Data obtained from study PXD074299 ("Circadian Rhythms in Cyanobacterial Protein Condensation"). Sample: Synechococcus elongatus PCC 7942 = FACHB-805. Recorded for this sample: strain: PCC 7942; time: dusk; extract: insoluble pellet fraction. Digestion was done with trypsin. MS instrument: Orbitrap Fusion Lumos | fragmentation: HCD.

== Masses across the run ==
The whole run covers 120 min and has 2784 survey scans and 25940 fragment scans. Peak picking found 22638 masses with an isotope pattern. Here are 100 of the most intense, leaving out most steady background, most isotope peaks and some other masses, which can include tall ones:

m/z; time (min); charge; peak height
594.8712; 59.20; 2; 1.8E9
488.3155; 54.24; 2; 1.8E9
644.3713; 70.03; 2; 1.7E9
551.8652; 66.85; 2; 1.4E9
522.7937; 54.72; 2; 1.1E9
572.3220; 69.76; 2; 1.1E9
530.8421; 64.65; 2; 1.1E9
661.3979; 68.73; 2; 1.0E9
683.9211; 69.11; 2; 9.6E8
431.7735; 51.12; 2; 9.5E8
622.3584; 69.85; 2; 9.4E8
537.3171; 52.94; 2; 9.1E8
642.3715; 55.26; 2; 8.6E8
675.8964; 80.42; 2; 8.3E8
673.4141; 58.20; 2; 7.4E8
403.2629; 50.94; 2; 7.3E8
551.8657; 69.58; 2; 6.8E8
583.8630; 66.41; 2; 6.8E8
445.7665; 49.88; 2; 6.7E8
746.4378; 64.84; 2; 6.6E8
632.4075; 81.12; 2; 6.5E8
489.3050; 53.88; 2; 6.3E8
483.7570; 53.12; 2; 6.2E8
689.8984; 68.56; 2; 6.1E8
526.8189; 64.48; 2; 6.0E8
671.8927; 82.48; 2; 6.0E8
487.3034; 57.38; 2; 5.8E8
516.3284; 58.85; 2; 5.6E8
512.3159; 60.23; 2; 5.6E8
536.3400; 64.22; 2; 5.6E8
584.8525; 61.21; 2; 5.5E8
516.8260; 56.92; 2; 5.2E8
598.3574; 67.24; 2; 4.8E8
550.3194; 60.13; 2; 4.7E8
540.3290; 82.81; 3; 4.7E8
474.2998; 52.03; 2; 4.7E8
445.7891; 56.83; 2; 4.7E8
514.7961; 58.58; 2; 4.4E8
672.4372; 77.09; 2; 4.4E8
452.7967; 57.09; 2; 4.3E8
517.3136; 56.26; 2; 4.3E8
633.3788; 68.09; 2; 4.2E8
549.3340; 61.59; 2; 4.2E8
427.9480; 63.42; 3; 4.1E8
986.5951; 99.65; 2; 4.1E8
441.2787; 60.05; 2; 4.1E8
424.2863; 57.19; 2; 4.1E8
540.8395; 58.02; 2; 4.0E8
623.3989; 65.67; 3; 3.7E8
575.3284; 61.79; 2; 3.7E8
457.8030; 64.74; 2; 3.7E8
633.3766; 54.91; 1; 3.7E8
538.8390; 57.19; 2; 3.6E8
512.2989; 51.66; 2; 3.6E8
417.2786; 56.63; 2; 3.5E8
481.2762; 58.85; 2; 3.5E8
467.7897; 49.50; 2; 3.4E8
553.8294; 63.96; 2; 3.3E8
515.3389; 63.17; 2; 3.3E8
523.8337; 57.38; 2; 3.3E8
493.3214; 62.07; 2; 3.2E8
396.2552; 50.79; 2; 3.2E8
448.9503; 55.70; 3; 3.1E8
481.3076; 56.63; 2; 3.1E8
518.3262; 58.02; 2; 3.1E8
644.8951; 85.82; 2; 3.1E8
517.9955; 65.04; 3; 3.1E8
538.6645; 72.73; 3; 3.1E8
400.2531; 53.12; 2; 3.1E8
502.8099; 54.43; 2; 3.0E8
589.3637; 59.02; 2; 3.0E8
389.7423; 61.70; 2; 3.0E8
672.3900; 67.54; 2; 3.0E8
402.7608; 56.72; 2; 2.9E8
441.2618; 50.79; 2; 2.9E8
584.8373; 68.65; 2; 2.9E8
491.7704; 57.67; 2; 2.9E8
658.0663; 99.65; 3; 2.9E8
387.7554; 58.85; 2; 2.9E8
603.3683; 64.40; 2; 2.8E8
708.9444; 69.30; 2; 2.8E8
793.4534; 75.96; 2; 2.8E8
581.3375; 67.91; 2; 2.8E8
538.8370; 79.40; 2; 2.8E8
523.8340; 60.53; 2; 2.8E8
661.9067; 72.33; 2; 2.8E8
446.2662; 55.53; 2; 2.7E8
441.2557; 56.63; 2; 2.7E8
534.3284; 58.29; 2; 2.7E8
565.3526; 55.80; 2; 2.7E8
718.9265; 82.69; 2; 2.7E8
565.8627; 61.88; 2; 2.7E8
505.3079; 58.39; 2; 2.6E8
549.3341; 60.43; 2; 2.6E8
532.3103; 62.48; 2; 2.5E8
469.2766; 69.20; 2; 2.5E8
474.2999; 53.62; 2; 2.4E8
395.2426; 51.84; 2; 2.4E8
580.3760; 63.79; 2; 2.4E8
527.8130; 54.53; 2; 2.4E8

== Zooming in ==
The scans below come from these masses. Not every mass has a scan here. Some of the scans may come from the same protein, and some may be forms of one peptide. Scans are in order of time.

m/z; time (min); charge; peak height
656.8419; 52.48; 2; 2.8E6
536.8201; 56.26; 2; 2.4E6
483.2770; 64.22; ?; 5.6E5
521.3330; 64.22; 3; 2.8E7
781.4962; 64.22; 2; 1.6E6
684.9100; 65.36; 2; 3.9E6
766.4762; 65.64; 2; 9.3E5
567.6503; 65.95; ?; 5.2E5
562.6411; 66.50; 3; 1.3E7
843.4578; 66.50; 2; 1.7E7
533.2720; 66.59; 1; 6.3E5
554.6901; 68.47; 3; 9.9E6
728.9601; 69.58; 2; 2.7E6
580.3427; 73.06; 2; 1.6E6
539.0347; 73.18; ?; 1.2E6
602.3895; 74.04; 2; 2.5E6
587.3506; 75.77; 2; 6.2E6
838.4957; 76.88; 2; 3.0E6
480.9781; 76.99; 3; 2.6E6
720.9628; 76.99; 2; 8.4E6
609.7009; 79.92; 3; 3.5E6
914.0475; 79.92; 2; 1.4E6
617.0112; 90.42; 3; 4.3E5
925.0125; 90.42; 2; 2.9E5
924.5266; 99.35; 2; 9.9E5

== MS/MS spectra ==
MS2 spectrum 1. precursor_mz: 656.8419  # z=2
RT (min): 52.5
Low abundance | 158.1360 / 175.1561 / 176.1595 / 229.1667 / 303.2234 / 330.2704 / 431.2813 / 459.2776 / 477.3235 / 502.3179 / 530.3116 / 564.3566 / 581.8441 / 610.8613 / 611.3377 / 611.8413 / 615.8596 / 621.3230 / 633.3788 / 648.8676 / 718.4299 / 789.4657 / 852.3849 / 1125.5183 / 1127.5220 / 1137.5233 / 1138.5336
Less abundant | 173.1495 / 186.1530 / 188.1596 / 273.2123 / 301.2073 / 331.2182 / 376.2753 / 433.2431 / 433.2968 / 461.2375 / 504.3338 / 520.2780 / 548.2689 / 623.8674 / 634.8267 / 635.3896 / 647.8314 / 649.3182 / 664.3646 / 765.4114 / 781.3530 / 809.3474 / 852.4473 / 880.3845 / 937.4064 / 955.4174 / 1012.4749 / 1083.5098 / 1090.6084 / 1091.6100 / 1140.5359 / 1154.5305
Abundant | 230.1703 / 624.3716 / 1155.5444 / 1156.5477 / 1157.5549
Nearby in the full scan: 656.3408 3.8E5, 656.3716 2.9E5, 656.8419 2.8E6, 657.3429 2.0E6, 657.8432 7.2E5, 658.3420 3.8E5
Call: (tmt)-AC(cam)STC(cam)AGK(tmt)
How sure: 0.99
Source protein: Ferredoxin-1 (petF, P0A3D2)
Fragment annotation:
376.2753	y1
433.2968	y2
504.3338	y3
664.3646	y4
765.4114	y5
852.4473	y6
1012.4749	y7
301.2073	b1
461.2375	b2
548.2689	b3
649.3182	b4
809.3474	b5
880.3845	b6
937.4064	b7
273.2123	a1
433.2431	a2
520.2780	a3
621.3230	a4
781.3530	a5
852.3849	a6
647.8314	parent-H2O²⁺
230.1703	intact tag

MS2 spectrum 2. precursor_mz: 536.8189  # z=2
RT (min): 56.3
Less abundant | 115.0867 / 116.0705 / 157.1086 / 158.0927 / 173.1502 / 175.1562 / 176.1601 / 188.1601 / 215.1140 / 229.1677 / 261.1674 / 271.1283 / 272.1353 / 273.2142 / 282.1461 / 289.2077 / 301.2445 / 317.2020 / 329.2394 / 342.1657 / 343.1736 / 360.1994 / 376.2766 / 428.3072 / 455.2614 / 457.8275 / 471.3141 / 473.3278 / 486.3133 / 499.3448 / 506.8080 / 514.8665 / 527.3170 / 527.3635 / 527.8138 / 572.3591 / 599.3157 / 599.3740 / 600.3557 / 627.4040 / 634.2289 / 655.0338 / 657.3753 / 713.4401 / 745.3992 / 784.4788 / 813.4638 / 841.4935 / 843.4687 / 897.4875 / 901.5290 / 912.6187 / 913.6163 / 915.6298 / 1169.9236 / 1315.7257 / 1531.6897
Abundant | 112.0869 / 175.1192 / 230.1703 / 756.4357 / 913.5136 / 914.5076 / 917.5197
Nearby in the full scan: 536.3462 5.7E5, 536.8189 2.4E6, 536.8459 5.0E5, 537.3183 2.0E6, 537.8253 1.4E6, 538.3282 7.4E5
Call: (tmt)-SPSVIAGGR
How sure: 0.99
Source protein: Photosystem II CP43 reaction center protein (psbC, P11004)
Fragment annotation:
175.1192	y1
360.1994	y4
756.4357	y8
317.2020	b1
600.3557	b4
713.4401	b5
784.4788	b6
841.4935	b7
157.1086	y1-H2O
158.0927	y1-NH3
215.1140	y2-NH3
272.1353	y3-NH3
343.1736	y4-NH3
289.2077	a1
572.3591	a4
527.8138	parent-H2O²⁺
112.0869	imm(R-NH3)
230.1703	intact tag

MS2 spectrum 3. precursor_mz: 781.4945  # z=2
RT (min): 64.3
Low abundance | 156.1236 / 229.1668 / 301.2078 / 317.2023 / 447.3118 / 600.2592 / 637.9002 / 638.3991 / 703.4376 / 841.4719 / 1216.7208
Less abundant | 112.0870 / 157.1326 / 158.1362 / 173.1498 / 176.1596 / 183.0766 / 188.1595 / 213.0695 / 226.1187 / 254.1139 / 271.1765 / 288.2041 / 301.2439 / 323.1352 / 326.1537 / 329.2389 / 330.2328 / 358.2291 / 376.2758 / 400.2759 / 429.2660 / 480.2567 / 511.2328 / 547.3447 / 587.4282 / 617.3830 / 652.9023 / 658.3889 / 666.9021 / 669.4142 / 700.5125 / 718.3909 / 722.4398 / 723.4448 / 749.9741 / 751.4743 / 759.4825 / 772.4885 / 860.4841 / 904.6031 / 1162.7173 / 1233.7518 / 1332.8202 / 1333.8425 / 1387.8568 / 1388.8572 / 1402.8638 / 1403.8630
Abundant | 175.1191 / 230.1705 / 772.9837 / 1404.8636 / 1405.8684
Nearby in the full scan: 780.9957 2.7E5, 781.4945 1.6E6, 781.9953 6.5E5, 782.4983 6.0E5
Call: (tmt)-VAFK(tmt)PTATIR
How sure: 0.99
Source protein: Chorismate synthase (aroC, Q31RS5)
Fragment annotation:
175.1191	y1
288.2041	y2
658.3889	y6
1162.7173	y8
1233.7518	y9
617.3830	y9²⁺
329.2389	b1
400.2759	b2
547.3447	b3
904.6031	b4
637.9002	b8²⁺
271.1765	y2-NH3
1216.7208	y9-NH3
301.2439	a1
772.4885	parent-H2O²⁺
772.9837	parent-NH3²⁺
703.4376	int FK(tmt)PT
112.0870	imm(R-NH3)
230.1705	intact tag
638.3991	b8²⁺ iso1

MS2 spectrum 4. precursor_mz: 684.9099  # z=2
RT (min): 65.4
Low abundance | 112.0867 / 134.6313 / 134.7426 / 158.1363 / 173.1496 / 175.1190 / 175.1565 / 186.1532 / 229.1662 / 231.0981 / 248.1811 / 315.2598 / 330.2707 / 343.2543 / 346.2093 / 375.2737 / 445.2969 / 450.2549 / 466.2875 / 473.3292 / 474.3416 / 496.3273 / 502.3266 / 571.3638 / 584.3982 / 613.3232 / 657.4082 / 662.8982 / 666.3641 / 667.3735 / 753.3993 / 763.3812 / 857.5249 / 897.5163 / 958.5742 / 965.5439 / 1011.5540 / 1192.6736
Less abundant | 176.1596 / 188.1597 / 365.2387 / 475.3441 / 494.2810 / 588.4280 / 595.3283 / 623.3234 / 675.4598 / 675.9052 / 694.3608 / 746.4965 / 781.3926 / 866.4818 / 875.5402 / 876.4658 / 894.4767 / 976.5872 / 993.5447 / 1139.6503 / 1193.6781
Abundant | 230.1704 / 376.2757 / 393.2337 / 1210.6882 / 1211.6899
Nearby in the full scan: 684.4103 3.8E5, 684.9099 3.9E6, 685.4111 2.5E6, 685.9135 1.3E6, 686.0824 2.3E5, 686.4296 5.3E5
Call: (tmt)-YTEASLVK(tmt)
How sure: 0.99
Source protein: DNA topoisomerase 1 (topA, P34185)
Fragment annotation:
376.2757	y1
475.3441	y2
588.4280	y3
675.4598	y4
746.4965	y5
875.5402	y6
976.5872	y7
393.2337	b1
494.2810	b2
623.3234	b3
694.3608	b4
781.3926	b5
894.4767	b6
993.5447	b7
857.5249	y6-H2O
958.5742	y7-H2O
763.3812	b5-H2O
876.4658	b6-H2O
365.2387	a1
466.2875	a2
595.3283	a3
666.3641	a4
753.3993	a5
866.4818	a6
965.5439	a7
675.9052	parent-H2O²⁺
231.0981	int TE
230.1704	intact tag

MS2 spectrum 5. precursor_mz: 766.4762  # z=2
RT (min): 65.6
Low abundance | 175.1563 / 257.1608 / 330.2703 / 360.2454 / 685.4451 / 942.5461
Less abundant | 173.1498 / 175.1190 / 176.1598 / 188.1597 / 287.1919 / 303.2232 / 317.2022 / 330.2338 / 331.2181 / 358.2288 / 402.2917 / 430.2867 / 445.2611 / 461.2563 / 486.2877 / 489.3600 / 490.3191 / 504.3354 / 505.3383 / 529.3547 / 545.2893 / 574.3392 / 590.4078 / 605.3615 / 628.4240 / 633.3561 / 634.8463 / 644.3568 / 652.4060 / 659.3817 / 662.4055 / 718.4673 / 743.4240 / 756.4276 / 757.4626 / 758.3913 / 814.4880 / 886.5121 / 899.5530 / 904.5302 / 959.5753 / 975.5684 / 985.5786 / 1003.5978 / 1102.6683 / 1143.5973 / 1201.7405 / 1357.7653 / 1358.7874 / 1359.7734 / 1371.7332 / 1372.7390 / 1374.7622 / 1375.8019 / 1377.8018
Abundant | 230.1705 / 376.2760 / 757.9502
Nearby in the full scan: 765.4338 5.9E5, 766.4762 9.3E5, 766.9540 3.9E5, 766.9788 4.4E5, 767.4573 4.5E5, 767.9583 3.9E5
Call: (tmt)-TVVVGEQTLK(tmt)
How sure: 0.99
Source protein: Adenylosuccinate synthetase (purA, Q31KI0)
Fragment annotation:
376.2760	y1
489.3600	y2
590.4078	y3
718.4673	y4
904.5302	y6
1003.5978	y7
1102.6683	y8
1201.7405	y9
331.2181	b1
430.2867	b2
529.3547	b3
628.4240	b4
685.4451	b5
814.4880	b6
942.5461	b7
886.5121	y6-H2O
303.2232	a1
402.2917	a2
230.1705	intact tag

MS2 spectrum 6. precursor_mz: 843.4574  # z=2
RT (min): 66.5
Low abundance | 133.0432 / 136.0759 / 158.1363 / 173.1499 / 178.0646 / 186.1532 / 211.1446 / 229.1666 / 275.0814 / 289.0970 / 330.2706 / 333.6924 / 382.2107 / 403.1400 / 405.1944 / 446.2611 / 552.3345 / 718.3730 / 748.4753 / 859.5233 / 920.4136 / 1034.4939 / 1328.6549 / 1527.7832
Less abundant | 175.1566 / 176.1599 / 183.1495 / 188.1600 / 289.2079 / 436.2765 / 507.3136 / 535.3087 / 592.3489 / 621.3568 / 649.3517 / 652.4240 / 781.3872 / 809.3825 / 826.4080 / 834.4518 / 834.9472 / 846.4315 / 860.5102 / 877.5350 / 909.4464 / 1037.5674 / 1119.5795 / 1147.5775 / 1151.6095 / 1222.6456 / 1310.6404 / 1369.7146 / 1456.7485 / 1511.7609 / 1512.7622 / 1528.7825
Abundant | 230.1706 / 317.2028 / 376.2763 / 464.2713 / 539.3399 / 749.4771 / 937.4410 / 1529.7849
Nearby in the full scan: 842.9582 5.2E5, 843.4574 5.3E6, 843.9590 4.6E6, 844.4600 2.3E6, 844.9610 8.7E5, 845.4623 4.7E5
Call: (tmt)-SFANC(cam)QPIYK(tmt)
How sure: 0.99
Source protein: Adenylosuccinate synthetase (purA, Q31KI0)
Fragment annotation:
376.2763	y1
539.3399	y2
652.4240	y3
749.4771	y4
877.5350	y5
1037.5674	y6
1151.6095	y7
1222.6456	y8
1369.7146	y9
317.2028	b1
464.2713	b2
535.3087	b3
649.3517	b4
809.3825	b5
937.4410	b6
1034.4939	b7
1147.5775	b8
1310.6404	b9
860.5102	y5-NH3
446.2611	b2-H2O
920.4136	b6-NH3
289.2079	a1
436.2765	a2
507.3136	a3
621.3568	a4
781.3872	a5
909.4464	a6
1119.5795	a8
834.4518	parent-H2O²⁺
834.9472	parent-NH3²⁺
183.1495	int PI-CO
211.1446	int PI
275.0814	int NC(cam)
289.0970	int C(cam)Q
403.1400	int NC(cam)Q
133.0432	imm(C(cam))
136.0759	imm(Y)
230.1706	intact tag

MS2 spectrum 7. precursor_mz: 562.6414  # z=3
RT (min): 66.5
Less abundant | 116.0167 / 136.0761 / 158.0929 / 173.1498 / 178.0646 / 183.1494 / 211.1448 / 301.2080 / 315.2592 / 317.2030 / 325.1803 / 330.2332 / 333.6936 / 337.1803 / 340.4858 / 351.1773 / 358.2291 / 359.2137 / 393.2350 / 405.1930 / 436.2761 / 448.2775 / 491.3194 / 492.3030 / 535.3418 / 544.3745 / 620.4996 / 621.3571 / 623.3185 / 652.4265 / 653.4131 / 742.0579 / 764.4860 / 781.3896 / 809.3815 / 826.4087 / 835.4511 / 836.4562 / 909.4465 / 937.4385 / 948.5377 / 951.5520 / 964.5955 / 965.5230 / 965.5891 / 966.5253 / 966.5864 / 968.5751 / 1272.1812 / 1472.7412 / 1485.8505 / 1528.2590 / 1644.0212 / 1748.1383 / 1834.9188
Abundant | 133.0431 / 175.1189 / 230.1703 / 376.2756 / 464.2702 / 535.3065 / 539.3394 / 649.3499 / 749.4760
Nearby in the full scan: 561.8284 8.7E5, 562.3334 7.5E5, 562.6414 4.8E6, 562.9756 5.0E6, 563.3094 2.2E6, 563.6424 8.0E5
Same neutral mass as scan 6, at another charge and at about the same time. The peaks in common include that scan's b3, b4, b5, b6, y1, y2, y3 and y4.
Call: (tmt)-SFANC(cam)QPIYK(tmt)
How sure: 0.99
Source protein: Adenylosuccinate synthetase (purA, Q31KI0)
Fragment annotation:
376.2756	y1
539.3394	y2
652.4265	y3
749.4760	y4
317.2030	b1
464.2702	b2
535.3065	b3
649.3499	b4
809.3815	b5
937.4385	b6
436.2761	a2
621.3571	a4
781.3896	a5
909.4465	a6
133.0431	imm(C(cam))
136.0761	imm(Y)
230.1703	intact tag

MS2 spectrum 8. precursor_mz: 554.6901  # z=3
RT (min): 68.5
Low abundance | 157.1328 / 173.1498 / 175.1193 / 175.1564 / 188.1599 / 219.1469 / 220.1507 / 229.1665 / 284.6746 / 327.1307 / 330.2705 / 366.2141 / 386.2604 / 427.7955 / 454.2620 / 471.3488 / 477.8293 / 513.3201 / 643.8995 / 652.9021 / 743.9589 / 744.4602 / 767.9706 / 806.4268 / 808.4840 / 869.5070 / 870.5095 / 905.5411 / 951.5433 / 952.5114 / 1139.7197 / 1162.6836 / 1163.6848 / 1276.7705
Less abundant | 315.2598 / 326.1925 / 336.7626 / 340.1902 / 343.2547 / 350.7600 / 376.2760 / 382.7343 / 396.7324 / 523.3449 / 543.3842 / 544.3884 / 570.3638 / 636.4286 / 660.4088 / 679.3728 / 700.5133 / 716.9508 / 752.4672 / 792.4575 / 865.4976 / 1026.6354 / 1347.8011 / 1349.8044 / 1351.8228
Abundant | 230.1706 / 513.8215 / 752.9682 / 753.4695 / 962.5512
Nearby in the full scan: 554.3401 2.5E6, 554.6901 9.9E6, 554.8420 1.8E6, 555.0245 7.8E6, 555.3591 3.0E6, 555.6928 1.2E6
Call: (tmt)-IK(tmt)PGGDIFK(tmt)
How sure: 0.99
Source protein: Aspartate--tRNA(Asp/Asn) ligase (aspS, Q31NM6)
Fragment annotation:
376.2760	y1
523.3449	y2
636.4286	y3
808.4840	y5
865.4976	y6
962.5512	y7
660.4088	y8²⁺
343.2547	b1
700.5133	b2
350.7600	b2²⁺
427.7955	b4²⁺
1026.6354	b6
513.8215	b6²⁺
1139.7197	b7
570.3638	b7²⁺
643.8995	b8²⁺
315.2598	a1
327.1307	int PGGD
230.1706	intact tag

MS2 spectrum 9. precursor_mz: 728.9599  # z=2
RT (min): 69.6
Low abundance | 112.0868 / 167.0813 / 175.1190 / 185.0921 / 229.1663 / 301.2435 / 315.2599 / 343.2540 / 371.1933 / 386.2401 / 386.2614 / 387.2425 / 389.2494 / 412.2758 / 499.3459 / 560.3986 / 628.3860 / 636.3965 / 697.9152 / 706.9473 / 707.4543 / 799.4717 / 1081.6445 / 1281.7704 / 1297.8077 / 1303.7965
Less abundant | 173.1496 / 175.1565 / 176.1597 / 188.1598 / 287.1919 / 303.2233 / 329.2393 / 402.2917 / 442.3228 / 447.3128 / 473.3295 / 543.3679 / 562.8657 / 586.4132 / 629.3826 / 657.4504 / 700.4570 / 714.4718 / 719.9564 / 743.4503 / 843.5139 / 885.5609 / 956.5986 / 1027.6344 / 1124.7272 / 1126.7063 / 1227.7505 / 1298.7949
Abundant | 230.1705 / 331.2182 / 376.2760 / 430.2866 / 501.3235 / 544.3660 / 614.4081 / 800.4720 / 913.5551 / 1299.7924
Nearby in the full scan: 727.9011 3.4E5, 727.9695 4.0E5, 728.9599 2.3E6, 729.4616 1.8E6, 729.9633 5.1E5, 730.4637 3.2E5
Call: (tmt)-TVALEGLPAK(tmt)
How sure: 0.99
Source protein: DNA topoisomerase 1 (topA, P34185)
Fragment annotation:
376.2760	y1
447.3128	y2
544.3660	y3
657.4504	y4
714.4718	y5
843.5139	y6
956.5986	y7
1027.6344	y8
1126.7063	y9
331.2182	b1
430.2866	b2
501.3235	b3
614.4081	b4
743.4503	b5
800.4720	b6
913.5551	b7
1081.6445	b9
412.2758	b2-H2O
303.2233	a1
402.2917	a2
473.3295	a3
586.4132	a4
885.5609	a7
719.9564	parent-H2O²⁺
371.1933	int ALEG
230.1705	intact tag

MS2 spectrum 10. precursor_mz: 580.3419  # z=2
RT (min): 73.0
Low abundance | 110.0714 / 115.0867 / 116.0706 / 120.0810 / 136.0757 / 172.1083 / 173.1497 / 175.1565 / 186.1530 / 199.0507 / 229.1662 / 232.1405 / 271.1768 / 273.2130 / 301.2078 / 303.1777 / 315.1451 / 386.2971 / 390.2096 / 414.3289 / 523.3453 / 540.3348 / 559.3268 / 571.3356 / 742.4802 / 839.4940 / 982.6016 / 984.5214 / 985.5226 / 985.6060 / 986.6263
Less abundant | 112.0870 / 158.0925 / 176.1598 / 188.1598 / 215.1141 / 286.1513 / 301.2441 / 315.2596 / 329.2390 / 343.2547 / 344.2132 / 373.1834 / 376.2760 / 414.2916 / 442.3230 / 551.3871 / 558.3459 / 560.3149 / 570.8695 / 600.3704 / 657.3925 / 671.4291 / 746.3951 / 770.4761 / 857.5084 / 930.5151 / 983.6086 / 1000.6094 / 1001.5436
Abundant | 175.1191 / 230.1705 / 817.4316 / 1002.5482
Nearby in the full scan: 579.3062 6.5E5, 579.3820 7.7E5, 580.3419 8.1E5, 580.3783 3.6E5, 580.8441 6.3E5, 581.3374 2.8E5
Call: (tmt)-IAWGLSAGR
How sure: 0.99
Source protein: DNA topoisomerase 1 (topA, P34185)
Fragment annotation:
175.1191	y1
232.1405	y2
303.1777	y3
390.2096	y4
560.3149	y6
746.3951	y7
817.4316	y8
343.2547	b1
414.2916	b2
600.3704	b3
657.3925	b4
770.4761	b5
857.5084	b6
158.0925	y1-NH3
215.1141	y2-NH3
286.1513	y3-NH3
373.1834	y4-NH3
839.4940	b6-H2O
315.2596	a1
386.2971	a2
742.4802	a5
571.3356	parent-H2O²⁺
315.1451	int AWG
112.0870	imm(R-NH3)
230.1705	intact tag

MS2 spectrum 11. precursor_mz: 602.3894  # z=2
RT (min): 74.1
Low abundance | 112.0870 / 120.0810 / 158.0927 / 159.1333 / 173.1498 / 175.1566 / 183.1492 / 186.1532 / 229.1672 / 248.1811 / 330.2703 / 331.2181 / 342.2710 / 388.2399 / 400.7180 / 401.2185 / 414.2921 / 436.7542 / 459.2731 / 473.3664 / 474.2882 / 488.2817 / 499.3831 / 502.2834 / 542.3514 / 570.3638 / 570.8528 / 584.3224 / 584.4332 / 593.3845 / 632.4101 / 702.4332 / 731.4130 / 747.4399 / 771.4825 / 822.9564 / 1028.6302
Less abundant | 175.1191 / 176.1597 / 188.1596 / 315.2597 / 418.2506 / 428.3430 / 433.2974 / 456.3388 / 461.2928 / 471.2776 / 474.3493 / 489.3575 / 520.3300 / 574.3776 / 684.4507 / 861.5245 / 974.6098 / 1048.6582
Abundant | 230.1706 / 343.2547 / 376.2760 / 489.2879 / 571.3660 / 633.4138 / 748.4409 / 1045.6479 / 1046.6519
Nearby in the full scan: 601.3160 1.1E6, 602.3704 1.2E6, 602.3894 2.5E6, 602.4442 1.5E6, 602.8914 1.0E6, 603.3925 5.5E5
Call: (tmt)-LIN(deam)LSGK(tmt)
How sure: 0.99
Source protein: Photosystem II CP43 reaction center protein (psbC, P11004)
Fragment annotation:
376.2760	y1
433.2974	y2
520.3300	y3
633.4138	y4
748.4409	y5
861.5245	y6
343.2547	b1
456.3388	b2
571.3660	b3
684.4507	b4
771.4825	b5
731.4130	y5-NH3
315.2597	a1
428.3430	a2
593.3845	parent-H2O²⁺
230.1706	intact tag

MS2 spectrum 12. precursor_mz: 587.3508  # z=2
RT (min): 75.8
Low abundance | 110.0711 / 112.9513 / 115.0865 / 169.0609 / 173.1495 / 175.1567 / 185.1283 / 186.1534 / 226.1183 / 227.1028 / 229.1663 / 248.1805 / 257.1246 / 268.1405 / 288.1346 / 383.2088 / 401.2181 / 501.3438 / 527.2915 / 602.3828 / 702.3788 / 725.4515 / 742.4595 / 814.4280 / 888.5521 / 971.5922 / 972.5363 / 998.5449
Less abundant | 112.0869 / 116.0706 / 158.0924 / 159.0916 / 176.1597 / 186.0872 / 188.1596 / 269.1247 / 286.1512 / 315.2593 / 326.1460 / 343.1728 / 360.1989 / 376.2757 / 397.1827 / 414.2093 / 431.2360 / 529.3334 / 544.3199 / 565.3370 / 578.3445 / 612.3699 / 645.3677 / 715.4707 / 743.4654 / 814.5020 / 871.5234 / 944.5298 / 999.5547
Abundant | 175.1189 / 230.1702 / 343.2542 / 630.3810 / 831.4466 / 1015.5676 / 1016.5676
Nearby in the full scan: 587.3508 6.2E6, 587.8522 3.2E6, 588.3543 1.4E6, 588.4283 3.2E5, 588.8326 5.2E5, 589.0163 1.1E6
Call: (tmt)-LWTLAGQR
How sure: 0.99
Source protein: DNA topoisomerase 1 (topA, P34185)
Fragment annotation:
175.1189	y1
360.1989	y3
431.2360	y4
544.3199	y5
645.3677	y6
831.4466	y7
343.2542	b1
529.3334	b2
630.3810	b3
743.4654	b4
814.5020	b5
871.5234	b6
158.0924	y1-NH3
286.1512	y2-NH3
343.1728	y3-NH3
414.2093	y4-NH3
527.2915	y5-NH3
814.4280	y7-NH3
612.3699	b3-H2O
725.4515	b4-H2O
315.2593	a1
501.3438	a2
602.3828	a3
715.4707	a4
578.3445	parent-H2O²⁺
185.1283	int LA
186.0872	int GQ
257.1246	int AGQ
288.1346	int WT
383.2088	int WTL-H2O
401.2181	int WTL
112.0869	imm(R-NH3)
159.0916	imm(W)
230.1702	intact tag

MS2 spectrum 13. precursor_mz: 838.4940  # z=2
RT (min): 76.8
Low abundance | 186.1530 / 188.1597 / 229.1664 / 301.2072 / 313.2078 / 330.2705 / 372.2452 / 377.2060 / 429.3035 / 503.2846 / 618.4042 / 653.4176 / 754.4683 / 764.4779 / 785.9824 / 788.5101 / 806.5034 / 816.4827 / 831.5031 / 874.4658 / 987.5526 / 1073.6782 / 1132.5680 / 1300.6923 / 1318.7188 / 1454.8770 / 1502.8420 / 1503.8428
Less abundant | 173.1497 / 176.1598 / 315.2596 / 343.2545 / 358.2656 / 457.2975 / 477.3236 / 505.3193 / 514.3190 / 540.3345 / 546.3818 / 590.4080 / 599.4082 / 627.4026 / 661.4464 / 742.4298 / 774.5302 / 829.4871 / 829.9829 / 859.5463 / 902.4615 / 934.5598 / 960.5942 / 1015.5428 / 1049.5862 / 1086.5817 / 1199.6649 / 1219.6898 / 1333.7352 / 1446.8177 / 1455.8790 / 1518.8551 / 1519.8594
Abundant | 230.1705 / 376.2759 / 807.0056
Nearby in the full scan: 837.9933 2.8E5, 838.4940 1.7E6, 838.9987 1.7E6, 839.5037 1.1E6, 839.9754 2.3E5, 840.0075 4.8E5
Call: (tmt)-INGIDC(cam)LAITK(tmt)
How sure: 0.99
Source protein: Adenylosuccinate synthetase (purA, Q31KI0)
Fragment annotation:
376.2759	y1
477.3236	y2
590.4080	y3
661.4464	y4
774.5302	y5
934.5598	y6
1049.5862	y7
1219.6898	y9
1333.7352	y10
343.2545	b1
457.2975	b2
514.3190	b3
627.4026	b4
742.4298	b5
902.4615	b6
1015.5428	b7
1086.5817	b8
1199.6649	b9
358.2656	y1-H2O
315.2596	a1
429.3035	a2
599.4082	a4
874.4658	a6
987.5526	a7
829.4871	parent-H2O²⁺
829.9829	parent-NH3²⁺
230.1705	intact tag
Probably mixed in: (tmt)-M(ox)VQLTAGLLEK(tmt) (2+, m/z 839.00): y2 505.3193, y3 618.4042, y5 788.5101, y6 859.5463, y7 960.5942, y8 1073.6782

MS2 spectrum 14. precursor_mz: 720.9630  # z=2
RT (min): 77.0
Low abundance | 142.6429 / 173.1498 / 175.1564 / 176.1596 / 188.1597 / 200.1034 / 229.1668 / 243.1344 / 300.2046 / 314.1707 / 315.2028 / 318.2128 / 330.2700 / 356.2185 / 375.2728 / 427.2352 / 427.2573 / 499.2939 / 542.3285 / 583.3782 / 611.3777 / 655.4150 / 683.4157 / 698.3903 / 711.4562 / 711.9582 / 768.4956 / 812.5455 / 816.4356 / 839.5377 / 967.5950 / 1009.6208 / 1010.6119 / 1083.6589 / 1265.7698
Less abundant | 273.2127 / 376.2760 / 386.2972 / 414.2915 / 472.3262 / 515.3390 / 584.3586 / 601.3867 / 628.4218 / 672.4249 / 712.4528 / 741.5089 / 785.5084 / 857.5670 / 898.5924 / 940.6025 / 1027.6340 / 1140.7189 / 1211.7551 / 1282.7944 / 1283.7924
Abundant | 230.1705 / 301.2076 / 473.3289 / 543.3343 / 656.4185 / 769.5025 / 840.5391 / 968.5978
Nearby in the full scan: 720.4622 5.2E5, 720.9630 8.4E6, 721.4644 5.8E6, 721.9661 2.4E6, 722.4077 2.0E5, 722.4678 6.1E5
Call: (tmt)-ALELLAQPK(tmt)
How sure: 0.99
Source protein: DNA topoisomerase 1 (topA, P34185)
Fragment annotation:
376.2760	y1
473.3289	y2
601.3867	y3
672.4249	y4
785.5084	y5
898.5924	y6
1027.6340	y7
1140.7189	y8
301.2076	b1
414.2915	b2
543.3343	b3
656.4185	b4
769.5025	b5
840.5391	b6
968.5978	b7
583.3782	y3-H2O
584.3586	y3-NH3
1009.6208	y7-H2O
1010.6119	y7-NH3
273.2127	a1
386.2972	a2
515.3390	a3
628.4218	a4
741.5089	a5
812.5455	a6
940.6025	a7
711.9582	parent-H2O²⁺
712.4528	parent-NH3²⁺
200.1034	int AQ
243.1344	int LE
356.2185	int LEL
427.2573	int ELLA
230.1705	intact tag

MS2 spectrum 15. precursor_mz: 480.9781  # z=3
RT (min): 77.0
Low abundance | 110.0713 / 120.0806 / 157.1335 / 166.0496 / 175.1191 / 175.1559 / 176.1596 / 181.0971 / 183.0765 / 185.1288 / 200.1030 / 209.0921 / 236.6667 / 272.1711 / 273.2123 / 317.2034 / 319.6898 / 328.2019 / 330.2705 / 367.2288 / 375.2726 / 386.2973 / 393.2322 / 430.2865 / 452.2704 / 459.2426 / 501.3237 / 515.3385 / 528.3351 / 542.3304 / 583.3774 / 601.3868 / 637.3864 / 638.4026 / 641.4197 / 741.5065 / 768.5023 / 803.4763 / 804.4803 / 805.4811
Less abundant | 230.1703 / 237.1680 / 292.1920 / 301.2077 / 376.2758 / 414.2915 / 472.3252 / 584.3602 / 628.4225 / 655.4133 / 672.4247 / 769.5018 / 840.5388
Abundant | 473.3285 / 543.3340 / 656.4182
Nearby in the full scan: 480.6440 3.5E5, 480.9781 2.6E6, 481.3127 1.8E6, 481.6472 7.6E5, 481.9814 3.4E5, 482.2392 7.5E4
The same neutral mass as scan 14, in a different charge state and at about the same time. The peaks in common include that scan's b3, b4, b5, b6, y1, y2, y3 and y4.
Call: (tmt)-ALELLAQPK(tmt)
How sure: 0.99
Source protein: DNA topoisomerase 1 (topA, P34185)
Fragment annotation:
376.2758	y1
473.3285	y2
237.1680	y2²⁺
601.3868	y3
672.4247	y4
301.2077	b1
414.2915	b2
543.3340	b3
656.4182	b4
769.5018	b5
840.5388	b6
583.3774	y3-H2O
584.3602	y3-NH3
328.2019	y4-NH3²⁺
638.4026	b4-H2O
273.2123	a1
386.2973	a2
515.3385	a3
628.4225	a4
741.5065	a5
157.1335	int LA-CO
185.1288	int LA
200.1030	int AQ
230.1703	intact tag

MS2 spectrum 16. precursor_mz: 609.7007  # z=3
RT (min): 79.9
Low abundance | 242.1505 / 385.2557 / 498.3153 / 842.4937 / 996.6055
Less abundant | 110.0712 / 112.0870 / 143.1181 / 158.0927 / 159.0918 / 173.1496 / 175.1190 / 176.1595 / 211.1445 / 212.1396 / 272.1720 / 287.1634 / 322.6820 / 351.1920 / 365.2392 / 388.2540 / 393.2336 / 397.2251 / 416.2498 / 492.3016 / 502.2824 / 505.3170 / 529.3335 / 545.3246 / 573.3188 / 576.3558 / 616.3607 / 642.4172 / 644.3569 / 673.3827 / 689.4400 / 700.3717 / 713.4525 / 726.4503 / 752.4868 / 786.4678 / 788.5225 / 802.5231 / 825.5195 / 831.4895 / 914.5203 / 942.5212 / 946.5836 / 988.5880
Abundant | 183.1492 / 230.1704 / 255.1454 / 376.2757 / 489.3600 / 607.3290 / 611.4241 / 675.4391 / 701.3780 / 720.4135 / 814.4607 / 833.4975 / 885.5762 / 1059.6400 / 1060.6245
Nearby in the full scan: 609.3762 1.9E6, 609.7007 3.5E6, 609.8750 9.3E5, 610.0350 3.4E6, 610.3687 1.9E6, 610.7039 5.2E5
Call: (tmt)-GSQAAGLQPIWLK(tmt)
How sure: 0.99
Source protein: HAD-superfamily IA hydrolase, REG-2-like (Synpcc7942_2509, Q31K80)
Fragment annotation:
376.2757	y1
489.3600	y2
675.4391	y3
788.5225	y4
885.5762	y5
502.2824	b3
573.3188	b4
644.3569	b5
701.3780	b6
814.4607	b7
942.5212	b8
996.6055	y6-NH3
545.3246	a4
616.3607	a5
673.3827	a6
786.4678	a7
914.5203	a8
242.1505	int AGL
397.2251	int PIW
159.0918	imm(W)
230.1704	intact tag

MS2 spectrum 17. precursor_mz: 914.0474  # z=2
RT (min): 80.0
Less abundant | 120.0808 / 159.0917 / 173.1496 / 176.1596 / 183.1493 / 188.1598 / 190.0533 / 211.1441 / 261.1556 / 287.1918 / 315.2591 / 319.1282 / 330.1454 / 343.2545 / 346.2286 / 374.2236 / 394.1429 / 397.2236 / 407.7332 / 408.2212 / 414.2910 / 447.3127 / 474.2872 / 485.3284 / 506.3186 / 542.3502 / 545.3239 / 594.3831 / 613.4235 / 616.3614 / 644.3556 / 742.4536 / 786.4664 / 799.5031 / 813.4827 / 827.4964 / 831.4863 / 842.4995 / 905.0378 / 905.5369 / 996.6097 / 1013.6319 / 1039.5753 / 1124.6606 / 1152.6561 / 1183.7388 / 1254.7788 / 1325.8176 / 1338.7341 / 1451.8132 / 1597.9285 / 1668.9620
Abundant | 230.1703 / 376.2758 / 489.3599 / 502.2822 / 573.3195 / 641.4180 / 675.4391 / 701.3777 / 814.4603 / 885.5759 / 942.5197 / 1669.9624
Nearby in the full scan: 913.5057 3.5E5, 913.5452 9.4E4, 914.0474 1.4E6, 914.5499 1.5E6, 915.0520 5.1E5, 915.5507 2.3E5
Same neutral mass as scan 16, at another charge and at about the same time. Recurring here: that scan's b5, b6, b7, b8, y1, y2, y3 and y5.
Call: (tmt)-GSQAAGLQPIWLK(tmt)
How sure: 0.99
Source protein: HAD-superfamily IA hydrolase, REG-2-like (Synpcc7942_2509, Q31K80)
Fragment annotation:
376.2758	y1
489.3599	y2
675.4391	y3
885.5759	y5
1013.6319	y6
1183.7388	y8
1254.7788	y9
1325.8176	y10
287.1918	b1
374.2236	b2
502.2822	b3
573.3195	b4
644.3556	b5
701.3777	b6
814.4603	b7
942.5197	b8
1039.5753	b9
1152.6561	b10
1338.7341	b11
1451.8132	b12
996.6097	y6-NH3
346.2286	a2
474.2872	a3
545.3239	a4
616.3614	a5
786.4664	a7
1124.6606	a10
905.0378	parent-H2O²⁺
905.5369	parent-NH3²⁺
183.1493	int PI-CO
211.1441	int PI
397.2236	int PIW
159.0917	imm(W)
230.1703	intact tag

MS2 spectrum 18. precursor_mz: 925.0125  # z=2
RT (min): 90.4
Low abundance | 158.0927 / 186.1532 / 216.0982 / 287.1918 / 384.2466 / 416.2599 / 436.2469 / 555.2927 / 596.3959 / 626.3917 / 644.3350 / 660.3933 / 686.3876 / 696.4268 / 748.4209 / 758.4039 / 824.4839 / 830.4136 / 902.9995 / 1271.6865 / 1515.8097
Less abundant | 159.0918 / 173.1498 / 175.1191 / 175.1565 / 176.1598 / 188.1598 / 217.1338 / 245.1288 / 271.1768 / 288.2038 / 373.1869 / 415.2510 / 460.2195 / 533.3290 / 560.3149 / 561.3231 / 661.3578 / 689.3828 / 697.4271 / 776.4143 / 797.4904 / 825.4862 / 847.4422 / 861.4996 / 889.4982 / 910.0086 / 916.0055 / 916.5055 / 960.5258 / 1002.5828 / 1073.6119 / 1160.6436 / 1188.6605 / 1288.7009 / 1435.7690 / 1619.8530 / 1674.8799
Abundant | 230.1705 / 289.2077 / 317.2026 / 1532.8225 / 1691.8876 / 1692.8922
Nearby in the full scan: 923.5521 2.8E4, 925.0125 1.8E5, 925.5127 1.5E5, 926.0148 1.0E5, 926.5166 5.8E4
Call: (tmt)-SPFQSLLWTGSQLR
How sure: 0.99
Source protein: Methylthioribose-1-phosphate isomerase (mtnA, Q31LP7)
Fragment annotation:
175.1191	y1
288.2038	y2
416.2599	y3
560.3149	y5
661.3578	y6
847.4422	y7
960.5258	y8
1073.6119	y9
1160.6436	y10
1288.7009	y11
1435.7690	y12
1532.8225	y13
317.2026	b1
561.3231	b3
689.3828	b4
776.4143	b5
889.4982	b6
1002.5828	b7
1188.6605	b8
158.0927	y1-NH3
271.1768	y2-NH3
644.3350	y6-NH3
830.4136	y7-NH3
758.4039	b5-H2O
289.2077	a1
533.3290	a3
748.4209	a5
861.4996	a6
916.0055	parent-H2O²⁺
916.5055	parent-NH3²⁺
216.0982	int QS
217.1338	int PF-CO
245.1288	int PF
373.1869	int PFQ
460.2195	int PFQS
686.3876	int PFQSLL
159.0918	imm(W)
230.1705	intact tag

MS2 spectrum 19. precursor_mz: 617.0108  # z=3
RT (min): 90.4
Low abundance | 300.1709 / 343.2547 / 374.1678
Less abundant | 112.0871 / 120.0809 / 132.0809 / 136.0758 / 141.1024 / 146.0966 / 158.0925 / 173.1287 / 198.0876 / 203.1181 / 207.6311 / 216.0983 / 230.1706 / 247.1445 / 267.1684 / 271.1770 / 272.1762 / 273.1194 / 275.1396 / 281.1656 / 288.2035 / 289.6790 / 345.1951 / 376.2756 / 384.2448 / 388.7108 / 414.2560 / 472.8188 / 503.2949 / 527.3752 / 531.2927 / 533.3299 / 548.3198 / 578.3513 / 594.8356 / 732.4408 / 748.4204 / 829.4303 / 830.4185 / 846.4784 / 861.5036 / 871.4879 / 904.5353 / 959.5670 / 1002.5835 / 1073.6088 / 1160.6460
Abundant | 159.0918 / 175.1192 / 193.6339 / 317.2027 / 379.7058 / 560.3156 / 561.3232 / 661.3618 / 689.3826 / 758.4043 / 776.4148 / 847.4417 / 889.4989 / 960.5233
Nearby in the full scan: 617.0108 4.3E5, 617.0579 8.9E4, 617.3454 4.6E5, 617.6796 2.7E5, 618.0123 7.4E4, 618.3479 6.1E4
The same neutral mass as scan 18, in a different charge state and at about the same time. Recurring here: that scan's y1, y2, y5, y6, y7, y8, y9 and y10.
Call: (tmt)-SPFQSLLWTGSQLR
How sure: 0.99
Source protein: Methylthioribose-1-phosphate isomerase (mtnA, Q31LP7)
Fragment annotation:
175.1192	y1
288.2035	y2
503.2949	y4
560.3156	y5
661.3618	y6
847.4417	y7
960.5233	y8
1073.6088	y9
1160.6460	y10
317.2027	b1
414.2560	b2
561.3232	b3
689.3826	b4
776.4148	b5
889.4989	b6
1002.5835	b7
158.0925	y1-NH3
271.1770	y2-NH3
829.4303	y7-H2O
830.4185	y7-NH3
758.4043	b5-H2O
871.4879	b6-H2O
533.3299	a3
748.4204	a5
861.5036	a6
198.0876	int QS-H2O
216.0983	int QS
272.1762	int LW-CO
273.1194	int GSQ
300.1709	int LW
374.1678	int TGSQ
112.0871	imm(R-NH3)
120.0809	imm(F)
159.0918	imm(W)
230.1706	intact tag

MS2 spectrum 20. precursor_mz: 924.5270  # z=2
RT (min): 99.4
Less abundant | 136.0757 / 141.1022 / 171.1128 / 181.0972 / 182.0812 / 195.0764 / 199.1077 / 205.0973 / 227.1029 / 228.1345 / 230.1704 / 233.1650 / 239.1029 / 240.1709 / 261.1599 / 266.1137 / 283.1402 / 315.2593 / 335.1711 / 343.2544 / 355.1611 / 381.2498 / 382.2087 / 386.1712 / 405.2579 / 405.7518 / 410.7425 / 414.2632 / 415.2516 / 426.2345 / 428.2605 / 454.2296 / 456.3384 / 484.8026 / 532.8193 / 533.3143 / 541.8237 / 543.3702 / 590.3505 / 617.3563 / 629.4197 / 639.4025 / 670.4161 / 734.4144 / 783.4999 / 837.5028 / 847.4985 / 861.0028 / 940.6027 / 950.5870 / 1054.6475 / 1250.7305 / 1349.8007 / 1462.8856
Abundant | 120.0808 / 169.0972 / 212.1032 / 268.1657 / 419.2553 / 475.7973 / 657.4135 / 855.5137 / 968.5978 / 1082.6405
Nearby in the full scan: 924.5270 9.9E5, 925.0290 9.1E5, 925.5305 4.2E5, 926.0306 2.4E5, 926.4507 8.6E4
Call: (tmt)-IISNPTLNPAVIFGY
How sure: 0.99
Source protein: Photosystem II CP43 reaction center protein (psbC, P11004)
Fragment annotation:
182.0812	y1
239.1029	y2
386.1712	y3
343.2544	b1
456.3384	b2
543.3702	b3
657.4135	b4
855.5137	b6
968.5978	b7
1082.6405	b8
1250.7305	b10
1349.8007	b11
1462.8856	b12
639.4025	b4-H2O
837.5028	b6-H2O
950.5870	b7-H2O
315.2593	a1
629.4197	a4
940.6027	a7
1054.6475	a8
141.1022	int PA-CO
169.0972	int PA
171.1128	int AV
181.0972	int PT-H2O
199.1077	int PT
205.0973	int FG
212.1032	int NP
228.1345	int LN
233.1650	int IF-CO
261.1599	int IF
268.1657	int PAV
283.1402	int NPA
381.2498	int PAVI
382.2087	int NPAV
426.2345	int NPTL
120.0808	imm(F)
136.0757	imm(Y)
230.1704	intact tag

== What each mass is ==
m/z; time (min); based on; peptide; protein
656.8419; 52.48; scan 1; (tmt)-AC(cam)STC(cam)AGK(tmt); petF
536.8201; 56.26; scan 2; (tmt)-SPSVIAGGR; psbC
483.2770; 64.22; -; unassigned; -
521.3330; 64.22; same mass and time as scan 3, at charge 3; (tmt)-VAFK(tmt)PTATIR; aroC
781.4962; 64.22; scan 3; (tmt)-VAFK(tmt)PTATIR; aroC
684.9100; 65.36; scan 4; (tmt)-YTEASLVK(tmt); topA
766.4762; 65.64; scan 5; (tmt)-TVVVGEQTLK(tmt); purA
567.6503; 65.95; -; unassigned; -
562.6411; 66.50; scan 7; (tmt)-SFANC(cam)QPIYK(tmt); purA
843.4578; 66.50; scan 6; (tmt)-SFANC(cam)QPIYK(tmt); purA
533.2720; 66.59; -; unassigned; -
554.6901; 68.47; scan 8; (tmt)-IK(tmt)PGGDIFK(tmt); aspS
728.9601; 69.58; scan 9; (tmt)-TVALEGLPAK(tmt); topA
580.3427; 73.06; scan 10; (tmt)-IAWGLSAGR; topA
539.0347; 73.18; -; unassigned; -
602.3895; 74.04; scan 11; (tmt)-LIN(deam)LSGK(tmt); psbC
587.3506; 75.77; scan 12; (tmt)-LWTLAGQR; topA
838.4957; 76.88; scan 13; (tmt)-INGIDC(cam)LAITK(tmt); purA
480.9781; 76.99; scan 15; (tmt)-ALELLAQPK(tmt); topA
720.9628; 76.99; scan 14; (tmt)-ALELLAQPK(tmt); topA
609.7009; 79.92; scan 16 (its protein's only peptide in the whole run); (tmt)-GSQAAGLQPIWLK(tmt); HAD-superfamily IA hydrolase, REG-2-like (Q31K80) (rests on one peptide)
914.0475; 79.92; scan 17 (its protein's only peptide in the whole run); (tmt)-GSQAAGLQPIWLK(tmt); HAD-superfamily IA hydrolase, REG-2-like (Q31K80) (rests on one peptide)
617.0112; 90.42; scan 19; (tmt)-SPFQSLLWTGSQLR; mtnA
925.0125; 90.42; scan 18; (tmt)-SPFQSLLWTGSQLR; mtnA
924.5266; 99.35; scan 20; (tmt)-IISNPTLNPAVIFGY; psbC

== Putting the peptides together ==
- Scans 2, 11 and 20: 3 peptides of Photosystem II CP43 reaction center protein (psbC, P11004). These scans cover residues 6-14, 30-36 and 186-200 of its 461 residues.
- Scans 4, 9, 10, 12, 14 and 15: 5 peptides of DNA topoisomerase 1 (topA, P34185). These scans cover residues 170-178, 220-227, 485-492, 600-609 and 771-779 of its 883 residues.
- Scans 5, 6, 7 and 13: 3 peptides of Adenylosuccinate synthetase (purA, Q31KI0). These scans cover residues 42-51, 320-330 and 362-371 of its 444 residues.